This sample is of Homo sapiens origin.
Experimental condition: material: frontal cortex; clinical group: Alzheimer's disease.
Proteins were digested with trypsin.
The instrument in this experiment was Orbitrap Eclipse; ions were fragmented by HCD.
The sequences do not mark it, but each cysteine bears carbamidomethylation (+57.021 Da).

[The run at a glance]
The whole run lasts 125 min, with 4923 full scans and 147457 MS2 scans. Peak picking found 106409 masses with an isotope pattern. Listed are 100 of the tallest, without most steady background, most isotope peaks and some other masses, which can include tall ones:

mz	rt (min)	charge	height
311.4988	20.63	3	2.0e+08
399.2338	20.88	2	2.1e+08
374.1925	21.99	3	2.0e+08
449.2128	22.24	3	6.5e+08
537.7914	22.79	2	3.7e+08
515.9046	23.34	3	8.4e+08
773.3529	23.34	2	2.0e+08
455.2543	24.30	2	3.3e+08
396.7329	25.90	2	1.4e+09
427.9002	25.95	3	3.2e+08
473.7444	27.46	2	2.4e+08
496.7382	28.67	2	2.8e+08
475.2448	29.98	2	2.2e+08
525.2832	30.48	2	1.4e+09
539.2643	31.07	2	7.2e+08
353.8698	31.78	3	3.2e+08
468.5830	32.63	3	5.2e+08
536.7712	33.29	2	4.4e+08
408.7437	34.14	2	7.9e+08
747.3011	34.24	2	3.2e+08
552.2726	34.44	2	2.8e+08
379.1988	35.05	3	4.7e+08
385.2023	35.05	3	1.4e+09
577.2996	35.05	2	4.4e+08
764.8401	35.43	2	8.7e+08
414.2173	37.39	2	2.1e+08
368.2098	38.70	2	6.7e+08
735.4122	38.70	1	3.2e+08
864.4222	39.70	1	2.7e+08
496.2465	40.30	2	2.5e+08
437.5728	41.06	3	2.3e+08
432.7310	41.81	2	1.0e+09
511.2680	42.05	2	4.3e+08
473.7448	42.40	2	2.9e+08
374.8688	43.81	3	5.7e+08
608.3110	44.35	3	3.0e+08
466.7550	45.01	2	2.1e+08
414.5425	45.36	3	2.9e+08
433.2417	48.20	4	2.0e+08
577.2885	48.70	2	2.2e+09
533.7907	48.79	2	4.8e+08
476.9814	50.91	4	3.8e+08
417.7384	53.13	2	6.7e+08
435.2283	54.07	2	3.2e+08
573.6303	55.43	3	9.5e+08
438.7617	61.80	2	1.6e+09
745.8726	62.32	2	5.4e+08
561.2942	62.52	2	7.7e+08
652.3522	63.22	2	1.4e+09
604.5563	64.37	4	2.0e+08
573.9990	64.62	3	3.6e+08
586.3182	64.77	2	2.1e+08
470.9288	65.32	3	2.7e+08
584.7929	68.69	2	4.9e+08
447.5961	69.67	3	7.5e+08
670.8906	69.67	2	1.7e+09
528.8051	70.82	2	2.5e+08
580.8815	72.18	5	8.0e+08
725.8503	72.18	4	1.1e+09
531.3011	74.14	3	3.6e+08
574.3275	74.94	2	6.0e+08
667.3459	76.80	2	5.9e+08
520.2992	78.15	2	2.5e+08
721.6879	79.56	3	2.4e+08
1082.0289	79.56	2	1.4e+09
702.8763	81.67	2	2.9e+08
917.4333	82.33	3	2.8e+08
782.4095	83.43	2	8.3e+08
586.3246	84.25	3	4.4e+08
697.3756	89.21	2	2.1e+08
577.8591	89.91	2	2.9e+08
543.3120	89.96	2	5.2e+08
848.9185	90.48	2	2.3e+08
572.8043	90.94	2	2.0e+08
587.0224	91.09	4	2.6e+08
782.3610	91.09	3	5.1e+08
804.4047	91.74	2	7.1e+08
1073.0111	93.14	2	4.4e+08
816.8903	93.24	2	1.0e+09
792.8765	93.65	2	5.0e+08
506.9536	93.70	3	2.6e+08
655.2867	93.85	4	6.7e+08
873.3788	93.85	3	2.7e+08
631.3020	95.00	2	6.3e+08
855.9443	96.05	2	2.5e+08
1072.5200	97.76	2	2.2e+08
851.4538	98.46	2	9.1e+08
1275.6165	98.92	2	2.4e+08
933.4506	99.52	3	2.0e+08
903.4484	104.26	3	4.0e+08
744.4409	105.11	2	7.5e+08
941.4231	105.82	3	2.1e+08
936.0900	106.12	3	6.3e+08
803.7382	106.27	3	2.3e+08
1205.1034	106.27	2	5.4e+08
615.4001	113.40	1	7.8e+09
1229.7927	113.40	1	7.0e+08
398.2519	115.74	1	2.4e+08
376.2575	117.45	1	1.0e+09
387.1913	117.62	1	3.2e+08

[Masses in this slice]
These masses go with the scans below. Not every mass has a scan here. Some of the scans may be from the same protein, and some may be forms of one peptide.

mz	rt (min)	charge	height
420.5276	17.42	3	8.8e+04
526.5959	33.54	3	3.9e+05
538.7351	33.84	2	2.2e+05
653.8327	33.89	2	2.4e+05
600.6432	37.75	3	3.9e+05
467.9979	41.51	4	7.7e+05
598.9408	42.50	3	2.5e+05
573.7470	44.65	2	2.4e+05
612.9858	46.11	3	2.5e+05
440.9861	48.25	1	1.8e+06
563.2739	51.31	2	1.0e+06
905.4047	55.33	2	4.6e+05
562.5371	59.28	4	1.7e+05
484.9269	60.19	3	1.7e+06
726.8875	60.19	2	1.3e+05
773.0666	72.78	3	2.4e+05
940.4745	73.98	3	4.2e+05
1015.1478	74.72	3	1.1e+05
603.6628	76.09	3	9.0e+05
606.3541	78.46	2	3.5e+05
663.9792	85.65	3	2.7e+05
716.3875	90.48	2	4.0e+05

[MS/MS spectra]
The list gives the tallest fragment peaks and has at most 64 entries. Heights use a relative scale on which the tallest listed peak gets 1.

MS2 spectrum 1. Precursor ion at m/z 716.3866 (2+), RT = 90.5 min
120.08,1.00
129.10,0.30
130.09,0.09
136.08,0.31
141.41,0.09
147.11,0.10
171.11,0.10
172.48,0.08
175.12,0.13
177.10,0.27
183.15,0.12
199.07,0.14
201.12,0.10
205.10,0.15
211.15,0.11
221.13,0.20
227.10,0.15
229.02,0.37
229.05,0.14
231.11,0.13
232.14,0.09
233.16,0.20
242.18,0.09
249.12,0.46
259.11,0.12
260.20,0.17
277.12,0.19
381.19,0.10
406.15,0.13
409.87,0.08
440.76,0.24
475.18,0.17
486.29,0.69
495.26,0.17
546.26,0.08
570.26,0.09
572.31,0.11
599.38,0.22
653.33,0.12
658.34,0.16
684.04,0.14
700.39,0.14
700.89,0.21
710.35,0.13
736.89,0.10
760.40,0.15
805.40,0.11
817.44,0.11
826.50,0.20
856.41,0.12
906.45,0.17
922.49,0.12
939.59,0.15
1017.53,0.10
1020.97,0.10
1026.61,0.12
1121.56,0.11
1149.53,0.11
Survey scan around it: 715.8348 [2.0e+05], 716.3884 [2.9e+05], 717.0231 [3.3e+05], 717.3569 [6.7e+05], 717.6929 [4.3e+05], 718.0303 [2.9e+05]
Top candidate: EFESLQVLPEIK 0.99
From: Chromodomain-helicase-DNA-binding protein 6 (CHD6, Q8TD26)
Explained peaks:
imm(F) 120.08
y1-H2O 129.10
y1-NH3 130.09
y1 147.11
a2 249.12
b2-H2O 259.11
y2 260.20
b2 277.12
b3 406.15
b4-H2O 475.18
y4 486.29
y5 599.38
y7 826.50
y8 939.59
y9 1026.61

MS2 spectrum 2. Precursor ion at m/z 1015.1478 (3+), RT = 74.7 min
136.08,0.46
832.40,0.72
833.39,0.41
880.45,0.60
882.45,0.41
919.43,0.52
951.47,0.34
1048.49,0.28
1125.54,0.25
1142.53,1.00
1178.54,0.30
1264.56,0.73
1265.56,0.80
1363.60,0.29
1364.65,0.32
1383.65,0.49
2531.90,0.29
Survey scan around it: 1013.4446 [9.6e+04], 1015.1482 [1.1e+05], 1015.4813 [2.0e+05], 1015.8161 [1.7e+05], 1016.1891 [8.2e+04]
Top candidate: FDPCRPQLQPGSPSLVSEESPSAIDSDK 0.90
From: Transcription factor HIVEP2 (HIVEP2, P31629)
Explained peaks:
y8 832.40
y9 919.43
y19++ 951.47
y10 1048.49
b9 1142.53
y12 1264.56
y12 iso1 1265.56
y13 1363.60
b12 1383.65

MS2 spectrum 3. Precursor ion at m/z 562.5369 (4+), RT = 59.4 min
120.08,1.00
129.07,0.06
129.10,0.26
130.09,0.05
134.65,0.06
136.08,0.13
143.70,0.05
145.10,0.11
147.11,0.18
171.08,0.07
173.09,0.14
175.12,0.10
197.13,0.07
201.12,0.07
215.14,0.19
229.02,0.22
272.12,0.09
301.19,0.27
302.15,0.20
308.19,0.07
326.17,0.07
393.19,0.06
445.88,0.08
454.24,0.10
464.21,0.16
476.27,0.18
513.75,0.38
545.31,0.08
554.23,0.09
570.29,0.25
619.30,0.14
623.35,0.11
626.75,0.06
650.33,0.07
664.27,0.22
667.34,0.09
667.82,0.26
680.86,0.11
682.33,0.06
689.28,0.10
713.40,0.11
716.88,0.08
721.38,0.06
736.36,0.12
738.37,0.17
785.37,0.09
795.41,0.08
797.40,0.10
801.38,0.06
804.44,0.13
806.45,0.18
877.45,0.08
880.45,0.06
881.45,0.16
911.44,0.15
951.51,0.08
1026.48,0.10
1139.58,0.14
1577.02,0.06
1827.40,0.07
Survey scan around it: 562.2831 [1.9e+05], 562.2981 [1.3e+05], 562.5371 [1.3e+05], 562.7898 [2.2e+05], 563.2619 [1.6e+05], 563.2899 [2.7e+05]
Top candidate: SGWHHGPPAVLPPLQQEDPGK 0.90
From: Transcription factor HIVEP2 (HIVEP2, P31629)
Explained peaks:
y1-H2O 129.10
y1-NH3 130.09
y1 147.11
y3 301.19
int. LPP 308.19
b9++ 464.21
b10++ 513.75
b11++ 570.29
b13++ 667.34
y7 801.38
b10 1026.48
b11 1139.58

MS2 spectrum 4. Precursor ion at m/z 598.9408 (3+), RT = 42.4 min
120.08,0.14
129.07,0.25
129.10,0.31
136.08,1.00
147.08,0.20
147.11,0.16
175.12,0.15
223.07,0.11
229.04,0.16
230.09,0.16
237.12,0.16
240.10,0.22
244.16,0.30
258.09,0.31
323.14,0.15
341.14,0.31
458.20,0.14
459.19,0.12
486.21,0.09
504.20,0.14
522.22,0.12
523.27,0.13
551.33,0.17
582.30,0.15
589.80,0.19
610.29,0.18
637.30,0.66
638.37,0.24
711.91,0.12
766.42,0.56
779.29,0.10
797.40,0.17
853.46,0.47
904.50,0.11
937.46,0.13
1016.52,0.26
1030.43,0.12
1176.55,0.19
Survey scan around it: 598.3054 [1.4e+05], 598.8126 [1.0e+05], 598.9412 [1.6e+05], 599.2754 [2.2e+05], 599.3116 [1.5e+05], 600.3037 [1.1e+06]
Top candidate: EQTYPCYSGASGLHPK 0.99
From: Transcription factor HIVEP2 (HIVEP2, P31629)
Explained peaks:
int. GA 129.07
y1-H2O 129.10
imm(Y) 136.08
y1 147.11
int. PC-CO 230.09
b2-H2O 240.10
y2 244.16
int. PC 258.09
b3-H2O 341.14
b4-H2O 504.20
b4 522.22
y5 551.33
y12++ 637.30
y8 766.42
b6 779.29
y9 853.46
y10 1016.52
y11 1176.55

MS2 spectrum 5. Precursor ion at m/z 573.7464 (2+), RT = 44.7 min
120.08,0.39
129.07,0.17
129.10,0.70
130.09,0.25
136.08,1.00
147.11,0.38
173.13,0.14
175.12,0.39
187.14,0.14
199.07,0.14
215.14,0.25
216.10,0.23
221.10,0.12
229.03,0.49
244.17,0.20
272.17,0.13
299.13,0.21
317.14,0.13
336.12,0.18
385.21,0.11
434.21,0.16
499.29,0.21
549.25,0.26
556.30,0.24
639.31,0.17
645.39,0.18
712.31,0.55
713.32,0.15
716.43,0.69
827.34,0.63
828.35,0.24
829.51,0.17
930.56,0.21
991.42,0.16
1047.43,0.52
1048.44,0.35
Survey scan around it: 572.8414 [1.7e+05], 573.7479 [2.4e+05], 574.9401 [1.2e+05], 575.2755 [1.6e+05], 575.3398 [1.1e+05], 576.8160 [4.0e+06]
Top candidate: VGYDYDVCR 0.99
From: Transcription factor HIVEP2 (HIVEP2, P31629)
Explained peaks:
a2 129.10
imm(Y) 136.08
y1 175.12
y3 434.21
y4 549.25
y5 712.31
y6 827.34
y8 1047.43

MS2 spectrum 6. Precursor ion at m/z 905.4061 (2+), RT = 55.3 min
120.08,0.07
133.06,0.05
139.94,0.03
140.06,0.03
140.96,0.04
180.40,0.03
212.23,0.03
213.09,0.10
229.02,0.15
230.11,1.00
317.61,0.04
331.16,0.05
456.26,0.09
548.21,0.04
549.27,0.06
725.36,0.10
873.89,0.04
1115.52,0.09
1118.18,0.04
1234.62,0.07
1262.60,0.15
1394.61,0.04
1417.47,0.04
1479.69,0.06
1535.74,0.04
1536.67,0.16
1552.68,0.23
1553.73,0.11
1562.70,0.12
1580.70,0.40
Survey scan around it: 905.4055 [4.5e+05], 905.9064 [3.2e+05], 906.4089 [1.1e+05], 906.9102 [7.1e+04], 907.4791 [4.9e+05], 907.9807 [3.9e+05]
Top candidate: EGLRPGDTTSTFCGTPN 0.90
From: Protein kinase C iota type (PRKCI, P41743)
Explained peaks:
imm(F) 120.08
y1 133.06
y2-NH3 213.09
y2 230.11
y3 331.16
b4 456.26
y5 548.21
b11-H2O++ 549.27
b7 725.36
b11 1115.52
b12 1262.60
b15-H2O 1562.70
b15 1580.70

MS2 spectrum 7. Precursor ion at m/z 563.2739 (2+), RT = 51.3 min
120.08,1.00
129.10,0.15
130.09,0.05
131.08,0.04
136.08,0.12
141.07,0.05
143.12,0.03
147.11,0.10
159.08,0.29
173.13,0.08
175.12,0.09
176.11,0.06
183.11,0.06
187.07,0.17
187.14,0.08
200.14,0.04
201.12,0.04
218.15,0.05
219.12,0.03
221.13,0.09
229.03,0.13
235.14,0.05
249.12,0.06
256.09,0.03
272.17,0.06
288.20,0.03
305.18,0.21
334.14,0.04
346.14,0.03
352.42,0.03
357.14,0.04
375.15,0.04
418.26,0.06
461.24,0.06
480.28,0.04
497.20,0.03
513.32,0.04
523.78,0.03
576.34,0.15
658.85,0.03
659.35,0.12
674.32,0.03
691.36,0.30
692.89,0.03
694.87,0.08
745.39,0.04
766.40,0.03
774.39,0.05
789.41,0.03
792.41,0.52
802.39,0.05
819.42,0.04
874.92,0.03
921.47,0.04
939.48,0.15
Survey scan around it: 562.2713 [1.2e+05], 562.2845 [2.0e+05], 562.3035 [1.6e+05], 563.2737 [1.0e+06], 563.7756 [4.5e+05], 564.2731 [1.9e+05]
Top candidate: DAFTDSAISAK 0.99
From: Ataxin-2 (ATXN2, Q99700)
Explained peaks:
imm(F) 120.08
y1-H2O 129.10
y1-NH3 130.09
y1 147.11
a2 159.08
b2 187.07
y2-H2O 200.14
y2-NH3 201.12
y2 218.15
int. FT-CO 221.13
int. FT 249.12
y3 305.18
b3 334.14
int. TDSA 375.15
y4 418.26
y9-H2O++ 461.24
y6 576.34
y7 691.36
y8-H2O 774.39
y8 792.41
y9-H2O 921.47
y9 939.48

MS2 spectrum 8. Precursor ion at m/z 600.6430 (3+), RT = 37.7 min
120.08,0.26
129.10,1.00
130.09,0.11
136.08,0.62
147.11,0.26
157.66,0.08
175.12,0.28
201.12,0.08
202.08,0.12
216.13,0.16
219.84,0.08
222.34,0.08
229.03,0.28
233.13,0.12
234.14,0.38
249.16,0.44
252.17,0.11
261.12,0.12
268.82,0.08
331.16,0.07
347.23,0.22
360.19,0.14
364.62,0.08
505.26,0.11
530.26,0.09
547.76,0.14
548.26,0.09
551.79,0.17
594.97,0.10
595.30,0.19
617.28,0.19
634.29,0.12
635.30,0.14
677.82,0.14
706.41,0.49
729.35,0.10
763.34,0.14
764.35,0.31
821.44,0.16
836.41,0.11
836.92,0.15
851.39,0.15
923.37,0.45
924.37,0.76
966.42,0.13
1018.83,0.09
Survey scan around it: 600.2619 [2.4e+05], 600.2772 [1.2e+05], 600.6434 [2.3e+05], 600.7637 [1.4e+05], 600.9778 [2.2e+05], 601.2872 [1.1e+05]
Top candidate: KGASGESFSKDPYVLSK 0.99
From: Transcription factor HIVEP2 (HIVEP2, P31629)
Explained peaks:
b3-H2O++ 120.08
y1-H2O 129.10
y1-NH3 130.09
imm(Y) 136.08
y1 147.11
int. LS 201.12
y2-H2O 216.13
int. PY-CO 233.13
y2 234.14
int. PY 261.12
y3 347.23
int. PYV 360.19
b6 530.26
b11++ 547.76
p-NH3+++ 594.97
p-NH3+++ iso1 595.30
b7 617.28
b13++ 677.82
y6 706.41
b8 764.35
y7 821.44
y16++ 836.41
y16++ iso1 836.92
b9 851.39

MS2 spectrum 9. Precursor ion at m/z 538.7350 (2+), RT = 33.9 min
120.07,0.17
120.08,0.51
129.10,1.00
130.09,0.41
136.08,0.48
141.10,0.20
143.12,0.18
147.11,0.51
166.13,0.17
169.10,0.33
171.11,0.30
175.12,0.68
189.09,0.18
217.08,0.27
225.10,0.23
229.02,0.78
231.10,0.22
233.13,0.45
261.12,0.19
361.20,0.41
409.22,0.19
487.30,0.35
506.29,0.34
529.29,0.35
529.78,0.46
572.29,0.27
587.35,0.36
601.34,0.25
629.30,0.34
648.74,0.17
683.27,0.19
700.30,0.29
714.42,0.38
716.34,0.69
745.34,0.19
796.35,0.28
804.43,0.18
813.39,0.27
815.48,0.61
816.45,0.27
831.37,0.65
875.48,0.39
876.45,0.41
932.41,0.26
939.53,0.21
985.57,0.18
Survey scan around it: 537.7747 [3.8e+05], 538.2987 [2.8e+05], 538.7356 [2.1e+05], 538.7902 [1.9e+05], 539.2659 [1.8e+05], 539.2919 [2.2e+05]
Top candidate: GSTDSGYFSR 0.99
From: Transcription factor HIVEP2 (HIVEP2, P31629) (or a close relative)
Explained peaks:
imm(F) 120.08
imm(Y) 136.08
y1 175.12
y3 409.22
y4 572.29
y5 629.30
y6 716.34
y7 831.37
y8 932.41

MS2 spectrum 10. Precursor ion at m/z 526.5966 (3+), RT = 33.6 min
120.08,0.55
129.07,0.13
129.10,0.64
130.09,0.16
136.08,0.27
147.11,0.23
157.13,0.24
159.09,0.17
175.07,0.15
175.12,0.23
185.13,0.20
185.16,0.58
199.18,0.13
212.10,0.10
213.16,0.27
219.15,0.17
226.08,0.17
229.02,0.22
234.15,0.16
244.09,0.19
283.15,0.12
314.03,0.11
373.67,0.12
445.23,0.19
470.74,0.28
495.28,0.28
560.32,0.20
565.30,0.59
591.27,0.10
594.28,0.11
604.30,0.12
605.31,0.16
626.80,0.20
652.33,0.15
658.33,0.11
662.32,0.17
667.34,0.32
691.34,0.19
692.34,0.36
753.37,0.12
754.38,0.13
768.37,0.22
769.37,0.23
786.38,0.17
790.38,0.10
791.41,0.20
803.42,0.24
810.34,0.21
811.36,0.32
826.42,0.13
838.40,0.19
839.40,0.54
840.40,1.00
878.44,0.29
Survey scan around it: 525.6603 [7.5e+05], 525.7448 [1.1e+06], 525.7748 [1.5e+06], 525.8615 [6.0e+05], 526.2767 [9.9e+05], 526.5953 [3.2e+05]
Top candidate: ENIKPNETSPSFSK 0.90
From: Ataxin-2 (ATXN2, Q99700)
Explained peaks:
imm(F) 120.08
y1-H2O 129.10
y1-NH3 130.09
y1 147.11
b2-H2O 226.08
y2 234.15
b2 244.09
y5++ 283.15
y5 565.30
y6 652.33
y7 753.37

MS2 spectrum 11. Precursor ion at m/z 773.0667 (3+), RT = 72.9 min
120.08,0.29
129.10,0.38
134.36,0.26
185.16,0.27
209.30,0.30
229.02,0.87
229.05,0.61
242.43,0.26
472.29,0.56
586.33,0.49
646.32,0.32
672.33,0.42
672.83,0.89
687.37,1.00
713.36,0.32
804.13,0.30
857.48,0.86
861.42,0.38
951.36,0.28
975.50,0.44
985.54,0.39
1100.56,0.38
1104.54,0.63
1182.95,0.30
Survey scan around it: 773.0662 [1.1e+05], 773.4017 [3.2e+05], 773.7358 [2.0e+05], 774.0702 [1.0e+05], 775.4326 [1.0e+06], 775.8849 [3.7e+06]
Top candidate: KSETTVESLELDQGLTNPSLR 0.90
From: Chromodomain-helicase-DNA-binding protein 6 (CHD6, Q8TD26)
Explained peaks:
y4 472.29
y5 586.33
y6 687.37
y8 857.48
b9 975.50
y9 985.54
y10 1100.56
b10 1104.54

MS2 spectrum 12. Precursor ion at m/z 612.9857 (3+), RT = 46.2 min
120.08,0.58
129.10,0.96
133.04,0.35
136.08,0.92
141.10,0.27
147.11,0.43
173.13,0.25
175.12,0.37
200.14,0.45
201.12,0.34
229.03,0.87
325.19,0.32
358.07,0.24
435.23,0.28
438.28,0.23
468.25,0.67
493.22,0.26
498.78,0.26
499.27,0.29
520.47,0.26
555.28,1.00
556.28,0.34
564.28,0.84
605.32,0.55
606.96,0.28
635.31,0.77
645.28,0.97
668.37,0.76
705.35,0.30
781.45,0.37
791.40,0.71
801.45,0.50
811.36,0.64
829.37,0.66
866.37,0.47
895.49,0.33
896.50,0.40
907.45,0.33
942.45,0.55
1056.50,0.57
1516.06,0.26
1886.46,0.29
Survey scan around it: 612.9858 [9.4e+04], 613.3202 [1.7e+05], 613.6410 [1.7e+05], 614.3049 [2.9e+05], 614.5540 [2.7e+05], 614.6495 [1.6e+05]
Top candidate: KGQDSEPSLNLLSPHSK 0.99
From: Transcription factor HIVEP2 (HIVEP2, P31629)
Explained peaks:
y1-H2O 129.10
y1 147.11
y4 468.25
y5 555.28
b6 645.28
y6 668.37
y7 781.45
b8-H2O 811.36
b8 829.37
y8 895.49
b9 942.45
b10 1056.50

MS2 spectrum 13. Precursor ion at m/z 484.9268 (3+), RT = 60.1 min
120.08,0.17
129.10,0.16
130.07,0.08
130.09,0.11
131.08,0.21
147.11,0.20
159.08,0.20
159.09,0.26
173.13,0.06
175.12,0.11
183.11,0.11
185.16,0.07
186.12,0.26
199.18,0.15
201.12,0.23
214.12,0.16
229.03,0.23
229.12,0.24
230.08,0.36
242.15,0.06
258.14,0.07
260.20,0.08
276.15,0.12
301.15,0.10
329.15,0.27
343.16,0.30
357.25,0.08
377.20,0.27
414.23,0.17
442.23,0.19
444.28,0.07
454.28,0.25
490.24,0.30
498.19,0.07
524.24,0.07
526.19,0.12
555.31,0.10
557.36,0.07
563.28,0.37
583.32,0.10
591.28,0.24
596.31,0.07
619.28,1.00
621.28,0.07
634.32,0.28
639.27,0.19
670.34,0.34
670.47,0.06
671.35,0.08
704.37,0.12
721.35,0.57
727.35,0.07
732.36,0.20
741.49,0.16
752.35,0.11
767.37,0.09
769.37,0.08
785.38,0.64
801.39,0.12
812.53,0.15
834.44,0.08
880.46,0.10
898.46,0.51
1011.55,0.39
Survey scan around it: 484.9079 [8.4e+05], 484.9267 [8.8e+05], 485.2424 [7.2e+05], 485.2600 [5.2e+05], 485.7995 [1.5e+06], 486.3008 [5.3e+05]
Top candidate: LDNVLLDSEGHIK 0.99
From: Protein kinase C iota type (PRKCI, P41743)
Explained peaks:
y1-H2O 129.10
y1-NH3 130.09
y1 147.11
a2 201.12
b2 229.12
y2 260.20
int. DNV 329.15
b3 343.16
b4 442.23
y4 454.28
b5 555.31
y5 583.32
y12++ 670.34
y7-H2O 767.37
y7 785.38
y8-H2O 880.46
y8 898.46
y9 1011.55
Likely interfering peptide: SAAALLSPIK/2 at m/z 485.80, with b2 159.08, b4 301.15, y3 357.25, b5 414.23, y4 444.28, y7 741.49, y8 812.53

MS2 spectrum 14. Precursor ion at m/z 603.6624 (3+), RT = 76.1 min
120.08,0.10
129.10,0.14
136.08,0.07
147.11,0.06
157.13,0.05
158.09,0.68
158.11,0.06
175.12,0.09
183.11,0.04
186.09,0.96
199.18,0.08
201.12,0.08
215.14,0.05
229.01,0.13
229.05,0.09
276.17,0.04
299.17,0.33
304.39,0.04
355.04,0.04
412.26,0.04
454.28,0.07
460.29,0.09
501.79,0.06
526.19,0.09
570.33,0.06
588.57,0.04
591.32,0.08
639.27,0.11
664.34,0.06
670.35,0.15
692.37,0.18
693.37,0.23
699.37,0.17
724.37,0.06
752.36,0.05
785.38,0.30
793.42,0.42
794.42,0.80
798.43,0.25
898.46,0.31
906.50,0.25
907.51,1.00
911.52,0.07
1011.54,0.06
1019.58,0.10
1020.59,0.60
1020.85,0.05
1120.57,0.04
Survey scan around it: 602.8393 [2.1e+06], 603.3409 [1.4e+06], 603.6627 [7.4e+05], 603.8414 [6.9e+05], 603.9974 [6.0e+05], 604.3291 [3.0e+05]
Compared with scan 13, the neutral mass is about 356.21 Da heavier. Shared peaks include that scan's y1, y4, y7, y8 and y9. Shifted by that mass: that scan's b3 to 699.37 (b6 here), b4 to 798.43 (b7 here), b5 to 911.52 (b8 here).
Top candidate: DLKLDNVLLDSEGHIK 0.90
From: Protein kinase C iota type (PRKCI, P41743)
Explained peaks:
y1-H2O 129.10
y1 147.11
a2 201.12
y4 454.28
b10++ 570.33
y6 670.35
b6 699.37
y7 785.38
b7 798.43
y8 898.46
b8 911.52
y9 1011.54

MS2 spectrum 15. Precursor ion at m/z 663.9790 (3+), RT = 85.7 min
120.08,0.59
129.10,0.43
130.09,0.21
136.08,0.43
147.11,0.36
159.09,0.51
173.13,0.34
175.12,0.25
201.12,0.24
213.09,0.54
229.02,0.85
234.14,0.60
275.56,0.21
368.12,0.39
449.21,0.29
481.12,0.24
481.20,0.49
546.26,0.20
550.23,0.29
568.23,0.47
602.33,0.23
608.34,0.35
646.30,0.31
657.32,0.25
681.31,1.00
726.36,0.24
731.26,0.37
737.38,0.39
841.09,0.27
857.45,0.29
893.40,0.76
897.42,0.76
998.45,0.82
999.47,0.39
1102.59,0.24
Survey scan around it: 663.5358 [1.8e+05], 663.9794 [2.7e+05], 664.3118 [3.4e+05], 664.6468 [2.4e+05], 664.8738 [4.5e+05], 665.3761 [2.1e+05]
Top candidate: DDHLSLPDVTCENFISK 0.99
From: Chromodomain-helicase-DNA-binding protein 6 (CHD6, Q8TD26)
Explained peaks:
imm(F) 120.08
y1-H2O 129.10
y1-NH3 130.09
y1 147.11
int. LS-CO 173.13
int. LS 201.12
int. PD 213.09
y2 234.14
b3 368.12
y7++ 449.21
b4 481.20
b5-H2O 550.23
b5 568.23
y5 608.34
y11-H2O++ 646.30
b6 681.31
y6 737.38
b8 893.40
y7 897.42
y8 998.45

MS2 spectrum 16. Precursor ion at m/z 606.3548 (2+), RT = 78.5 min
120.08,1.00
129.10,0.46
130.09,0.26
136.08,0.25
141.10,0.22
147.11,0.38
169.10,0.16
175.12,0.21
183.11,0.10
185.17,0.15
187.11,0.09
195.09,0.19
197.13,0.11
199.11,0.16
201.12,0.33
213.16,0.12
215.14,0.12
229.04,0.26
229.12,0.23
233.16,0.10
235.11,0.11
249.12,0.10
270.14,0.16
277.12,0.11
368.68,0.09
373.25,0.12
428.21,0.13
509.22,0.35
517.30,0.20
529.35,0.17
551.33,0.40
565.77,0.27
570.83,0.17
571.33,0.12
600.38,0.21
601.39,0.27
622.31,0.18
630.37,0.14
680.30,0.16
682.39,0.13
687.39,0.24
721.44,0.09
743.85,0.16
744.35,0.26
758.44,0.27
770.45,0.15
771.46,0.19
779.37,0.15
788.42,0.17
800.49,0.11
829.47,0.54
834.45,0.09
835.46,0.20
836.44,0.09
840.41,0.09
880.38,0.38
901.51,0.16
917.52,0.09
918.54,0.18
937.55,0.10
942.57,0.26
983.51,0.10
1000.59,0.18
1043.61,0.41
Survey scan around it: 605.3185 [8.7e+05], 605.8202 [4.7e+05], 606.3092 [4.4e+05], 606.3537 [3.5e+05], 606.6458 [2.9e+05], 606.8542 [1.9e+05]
Top candidate: APTIAQLLQEK 0.99
From: Chromodomain-helicase-DNA-binding protein 6 (CHD6, Q8TD26)
Explained peaks:
y1-H2O 129.10
y1-NH3 130.09
a2 141.10
y1 147.11
b2 169.10
b3 270.14
y4 517.30
y10++ 570.83
y5 630.37
y6 758.44
y7 829.47
b9-H2O 918.54
y8 942.57
y9 1043.61

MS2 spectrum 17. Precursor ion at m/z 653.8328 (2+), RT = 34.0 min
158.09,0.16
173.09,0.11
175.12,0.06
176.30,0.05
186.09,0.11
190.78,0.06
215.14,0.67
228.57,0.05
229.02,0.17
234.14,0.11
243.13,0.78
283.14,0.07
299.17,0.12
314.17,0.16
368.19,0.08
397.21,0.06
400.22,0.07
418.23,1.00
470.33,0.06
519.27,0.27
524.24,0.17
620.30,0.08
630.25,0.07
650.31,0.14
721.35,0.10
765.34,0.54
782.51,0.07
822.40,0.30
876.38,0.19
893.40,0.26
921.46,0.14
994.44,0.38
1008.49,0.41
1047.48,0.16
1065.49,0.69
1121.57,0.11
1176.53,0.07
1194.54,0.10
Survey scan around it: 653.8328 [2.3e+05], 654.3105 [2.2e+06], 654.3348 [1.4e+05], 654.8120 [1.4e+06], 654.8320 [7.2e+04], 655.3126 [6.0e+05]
Top candidate: NALSVTTTSQER 0.99
From: Transcription factor HIVEP2 (HIVEP2, P31629)
Explained peaks:
a2 158.09
y1 175.12
b2 186.09
b3 299.17
b4-H2O 368.19
y5 620.30
y6 721.35
y7 822.40
y8 921.46
y9 1008.49
y10 1121.57
Likely interfering peptide: LEATQDMTPSSK/2 at m/z 654.31, with y2 234.14, b2 243.13, b3 314.17, y4 418.23, y5 519.27, y7 765.34, y10 1065.49, y11 1194.54

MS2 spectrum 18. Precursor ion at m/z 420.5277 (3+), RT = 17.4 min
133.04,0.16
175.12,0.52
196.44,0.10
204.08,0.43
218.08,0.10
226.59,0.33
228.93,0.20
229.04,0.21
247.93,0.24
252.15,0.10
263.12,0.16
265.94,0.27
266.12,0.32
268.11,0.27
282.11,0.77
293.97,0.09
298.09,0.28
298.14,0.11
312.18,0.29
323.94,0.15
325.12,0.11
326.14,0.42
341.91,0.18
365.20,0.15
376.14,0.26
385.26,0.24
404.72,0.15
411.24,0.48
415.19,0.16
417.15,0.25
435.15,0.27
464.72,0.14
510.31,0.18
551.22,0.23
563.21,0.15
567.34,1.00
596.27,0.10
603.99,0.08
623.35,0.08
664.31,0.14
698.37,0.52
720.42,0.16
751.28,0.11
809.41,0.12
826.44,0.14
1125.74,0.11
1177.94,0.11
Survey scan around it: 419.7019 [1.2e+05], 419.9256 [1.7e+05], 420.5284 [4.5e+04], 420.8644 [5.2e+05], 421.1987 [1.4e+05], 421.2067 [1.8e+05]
Top candidate: RAHCAICTDR 0.80
From: Protein kinase C iota type (PRKCI, P41743), if the peptide is right
Explained peaks:
imm(C(cam)) 133.04
y1 175.12
b4++ 263.12
b3 365.20
y4 551.22
b5 596.27
y5 664.31

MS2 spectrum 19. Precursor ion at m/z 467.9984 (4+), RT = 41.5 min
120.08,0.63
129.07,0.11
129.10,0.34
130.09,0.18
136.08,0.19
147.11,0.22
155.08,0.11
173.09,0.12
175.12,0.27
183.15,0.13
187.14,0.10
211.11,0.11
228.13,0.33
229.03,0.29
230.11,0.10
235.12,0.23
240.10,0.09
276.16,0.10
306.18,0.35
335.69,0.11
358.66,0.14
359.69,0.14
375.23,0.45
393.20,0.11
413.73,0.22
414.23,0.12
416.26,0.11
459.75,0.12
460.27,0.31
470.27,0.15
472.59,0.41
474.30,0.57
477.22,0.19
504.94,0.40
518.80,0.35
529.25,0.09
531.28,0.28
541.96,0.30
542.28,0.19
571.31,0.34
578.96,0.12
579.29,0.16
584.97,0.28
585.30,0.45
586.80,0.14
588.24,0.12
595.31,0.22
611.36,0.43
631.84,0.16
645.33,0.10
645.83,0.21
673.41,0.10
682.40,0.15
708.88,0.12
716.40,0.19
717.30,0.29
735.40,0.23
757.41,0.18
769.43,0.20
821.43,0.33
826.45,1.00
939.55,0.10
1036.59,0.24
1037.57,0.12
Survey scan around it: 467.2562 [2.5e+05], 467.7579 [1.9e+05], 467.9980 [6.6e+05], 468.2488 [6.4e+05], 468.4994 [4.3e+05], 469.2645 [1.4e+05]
Top candidate: VQEPHQNPLGSAHVSIR 0.99
From: Transcription factor HIVEP2 (HIVEP2, P31629)
Explained peaks:
y1 175.12
b2-NH3 211.11
b2 228.13
int. PH 235.12
y8+++ 276.16
y5++ 306.18
y3 375.23
y8++ 413.73
y9++ 470.27
y13+++ 472.59
y4 474.30
int. PHQN 477.22
y14+++ 504.94
y10++ 518.80
y5 611.36
y6 682.40
y7 769.43
y15++ 821.43
y8 826.45
y10 1036.59

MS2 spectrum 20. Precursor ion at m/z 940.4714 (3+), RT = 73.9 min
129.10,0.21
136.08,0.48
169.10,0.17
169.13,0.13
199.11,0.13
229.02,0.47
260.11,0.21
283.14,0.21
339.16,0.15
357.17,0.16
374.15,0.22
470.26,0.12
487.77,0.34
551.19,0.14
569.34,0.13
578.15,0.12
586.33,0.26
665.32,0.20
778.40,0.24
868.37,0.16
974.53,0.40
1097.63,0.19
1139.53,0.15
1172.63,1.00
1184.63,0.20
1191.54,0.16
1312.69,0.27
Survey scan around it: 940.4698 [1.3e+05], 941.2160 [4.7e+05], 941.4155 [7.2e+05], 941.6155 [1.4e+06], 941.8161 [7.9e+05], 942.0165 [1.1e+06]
Top candidate: GKWPSSQQYEPSGTLPTPVLTSSAGSR with an M+1 precursor 0.60
From: Chromodomain-helicase-DNA-binding protein 6 (CHD6, Q8TD26), if the peptide is right
Explained peaks:
imm(Y) 136.08
b2-NH3 169.10
int. PT 199.11
y10++ 487.77
y7 665.32
y8 778.40
y10 974.53
y12 1172.63
b10 1191.54

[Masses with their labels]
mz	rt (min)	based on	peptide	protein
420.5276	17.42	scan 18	RAHCAICTDR (uncertain)	PRKCI, if the peptide is right
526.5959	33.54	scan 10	ENIKPNETSPSFSK	ATXN2
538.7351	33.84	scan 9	GSTDSGYFSR	HIVEP2 (or a close relative)
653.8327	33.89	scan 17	NALSVTTTSQER	HIVEP2
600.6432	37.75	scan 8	KGASGESFSKDPYVLSK	HIVEP2
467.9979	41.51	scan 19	VQEPHQNPLGSAHVSIR	HIVEP2
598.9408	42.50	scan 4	EQTYPCYSGASGLHPK	HIVEP2
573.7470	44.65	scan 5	VGYDYDVCR	HIVEP2
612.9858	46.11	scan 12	KGQDSEPSLNLLSPHSK	HIVEP2
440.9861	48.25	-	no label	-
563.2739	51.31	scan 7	DAFTDSAISAK	ATXN2
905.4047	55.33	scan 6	EGLRPGDTTSTFCGTPN	PRKCI
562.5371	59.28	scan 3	SGWHHGPPAVLPPLQQEDPGK	HIVEP2
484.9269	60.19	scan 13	LDNVLLDSEGHIK	PRKCI
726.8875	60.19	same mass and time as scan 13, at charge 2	LDNVLLDSEGHIK	PRKCI
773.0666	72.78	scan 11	KSETTVESLELDQGLTNPSLR	CHD6
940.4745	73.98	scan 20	GKWPSSQQYEPSGTLPTPVLTSSAGSR with an M+1 precursor (uncertain)	CHD6, if the peptide is right
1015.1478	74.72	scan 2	FDPCRPQLQPGSPSLVSEESPSAIDSDK	HIVEP2
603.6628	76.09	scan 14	DLKLDNVLLDSEGHIK	PRKCI
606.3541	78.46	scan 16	APTIAQLLQEK	CHD6
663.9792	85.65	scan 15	DDHLSLPDVTCENFISK	CHD6
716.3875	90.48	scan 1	EFESLQVLPEIK	CHD6

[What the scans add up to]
- Scans 1, 11, 15 and 16: 4 peptides of Chromodomain-helicase-DNA-binding protein 6 (CHD6, Q8TD26). These scans cover residues 202-222, 425-436, 1669-1685 and 2073-2083 of its 2715 residues. Scan 20 may belong here too.
- Scans 2, 3, 4, 5, 8, 9, 12, 17 and 19: 9 peptides of Transcription factor HIVEP2 (HIVEP2, P31629). These scans cover residues 377-403, 436-447, 634-642, 758-785, 1117-1137, 1276-1291, 2264-2280 and 2354-2370 of its 2446 residues. 1 of the peptides could also come from a close relative.
- Scans 6, 13 and 14: 3 peptides of Protein kinase C iota type (PRKCI, P41743). These scans cover residues 378-393 and 402-418 of its 596 residues. Scan 18 may belong here too.
- Scans 7 and 10: 2 peptides of Ataxin-2 (ATXN2, Q99700). These scans cover residues 351-361 and 764-777 of its 1313 residues.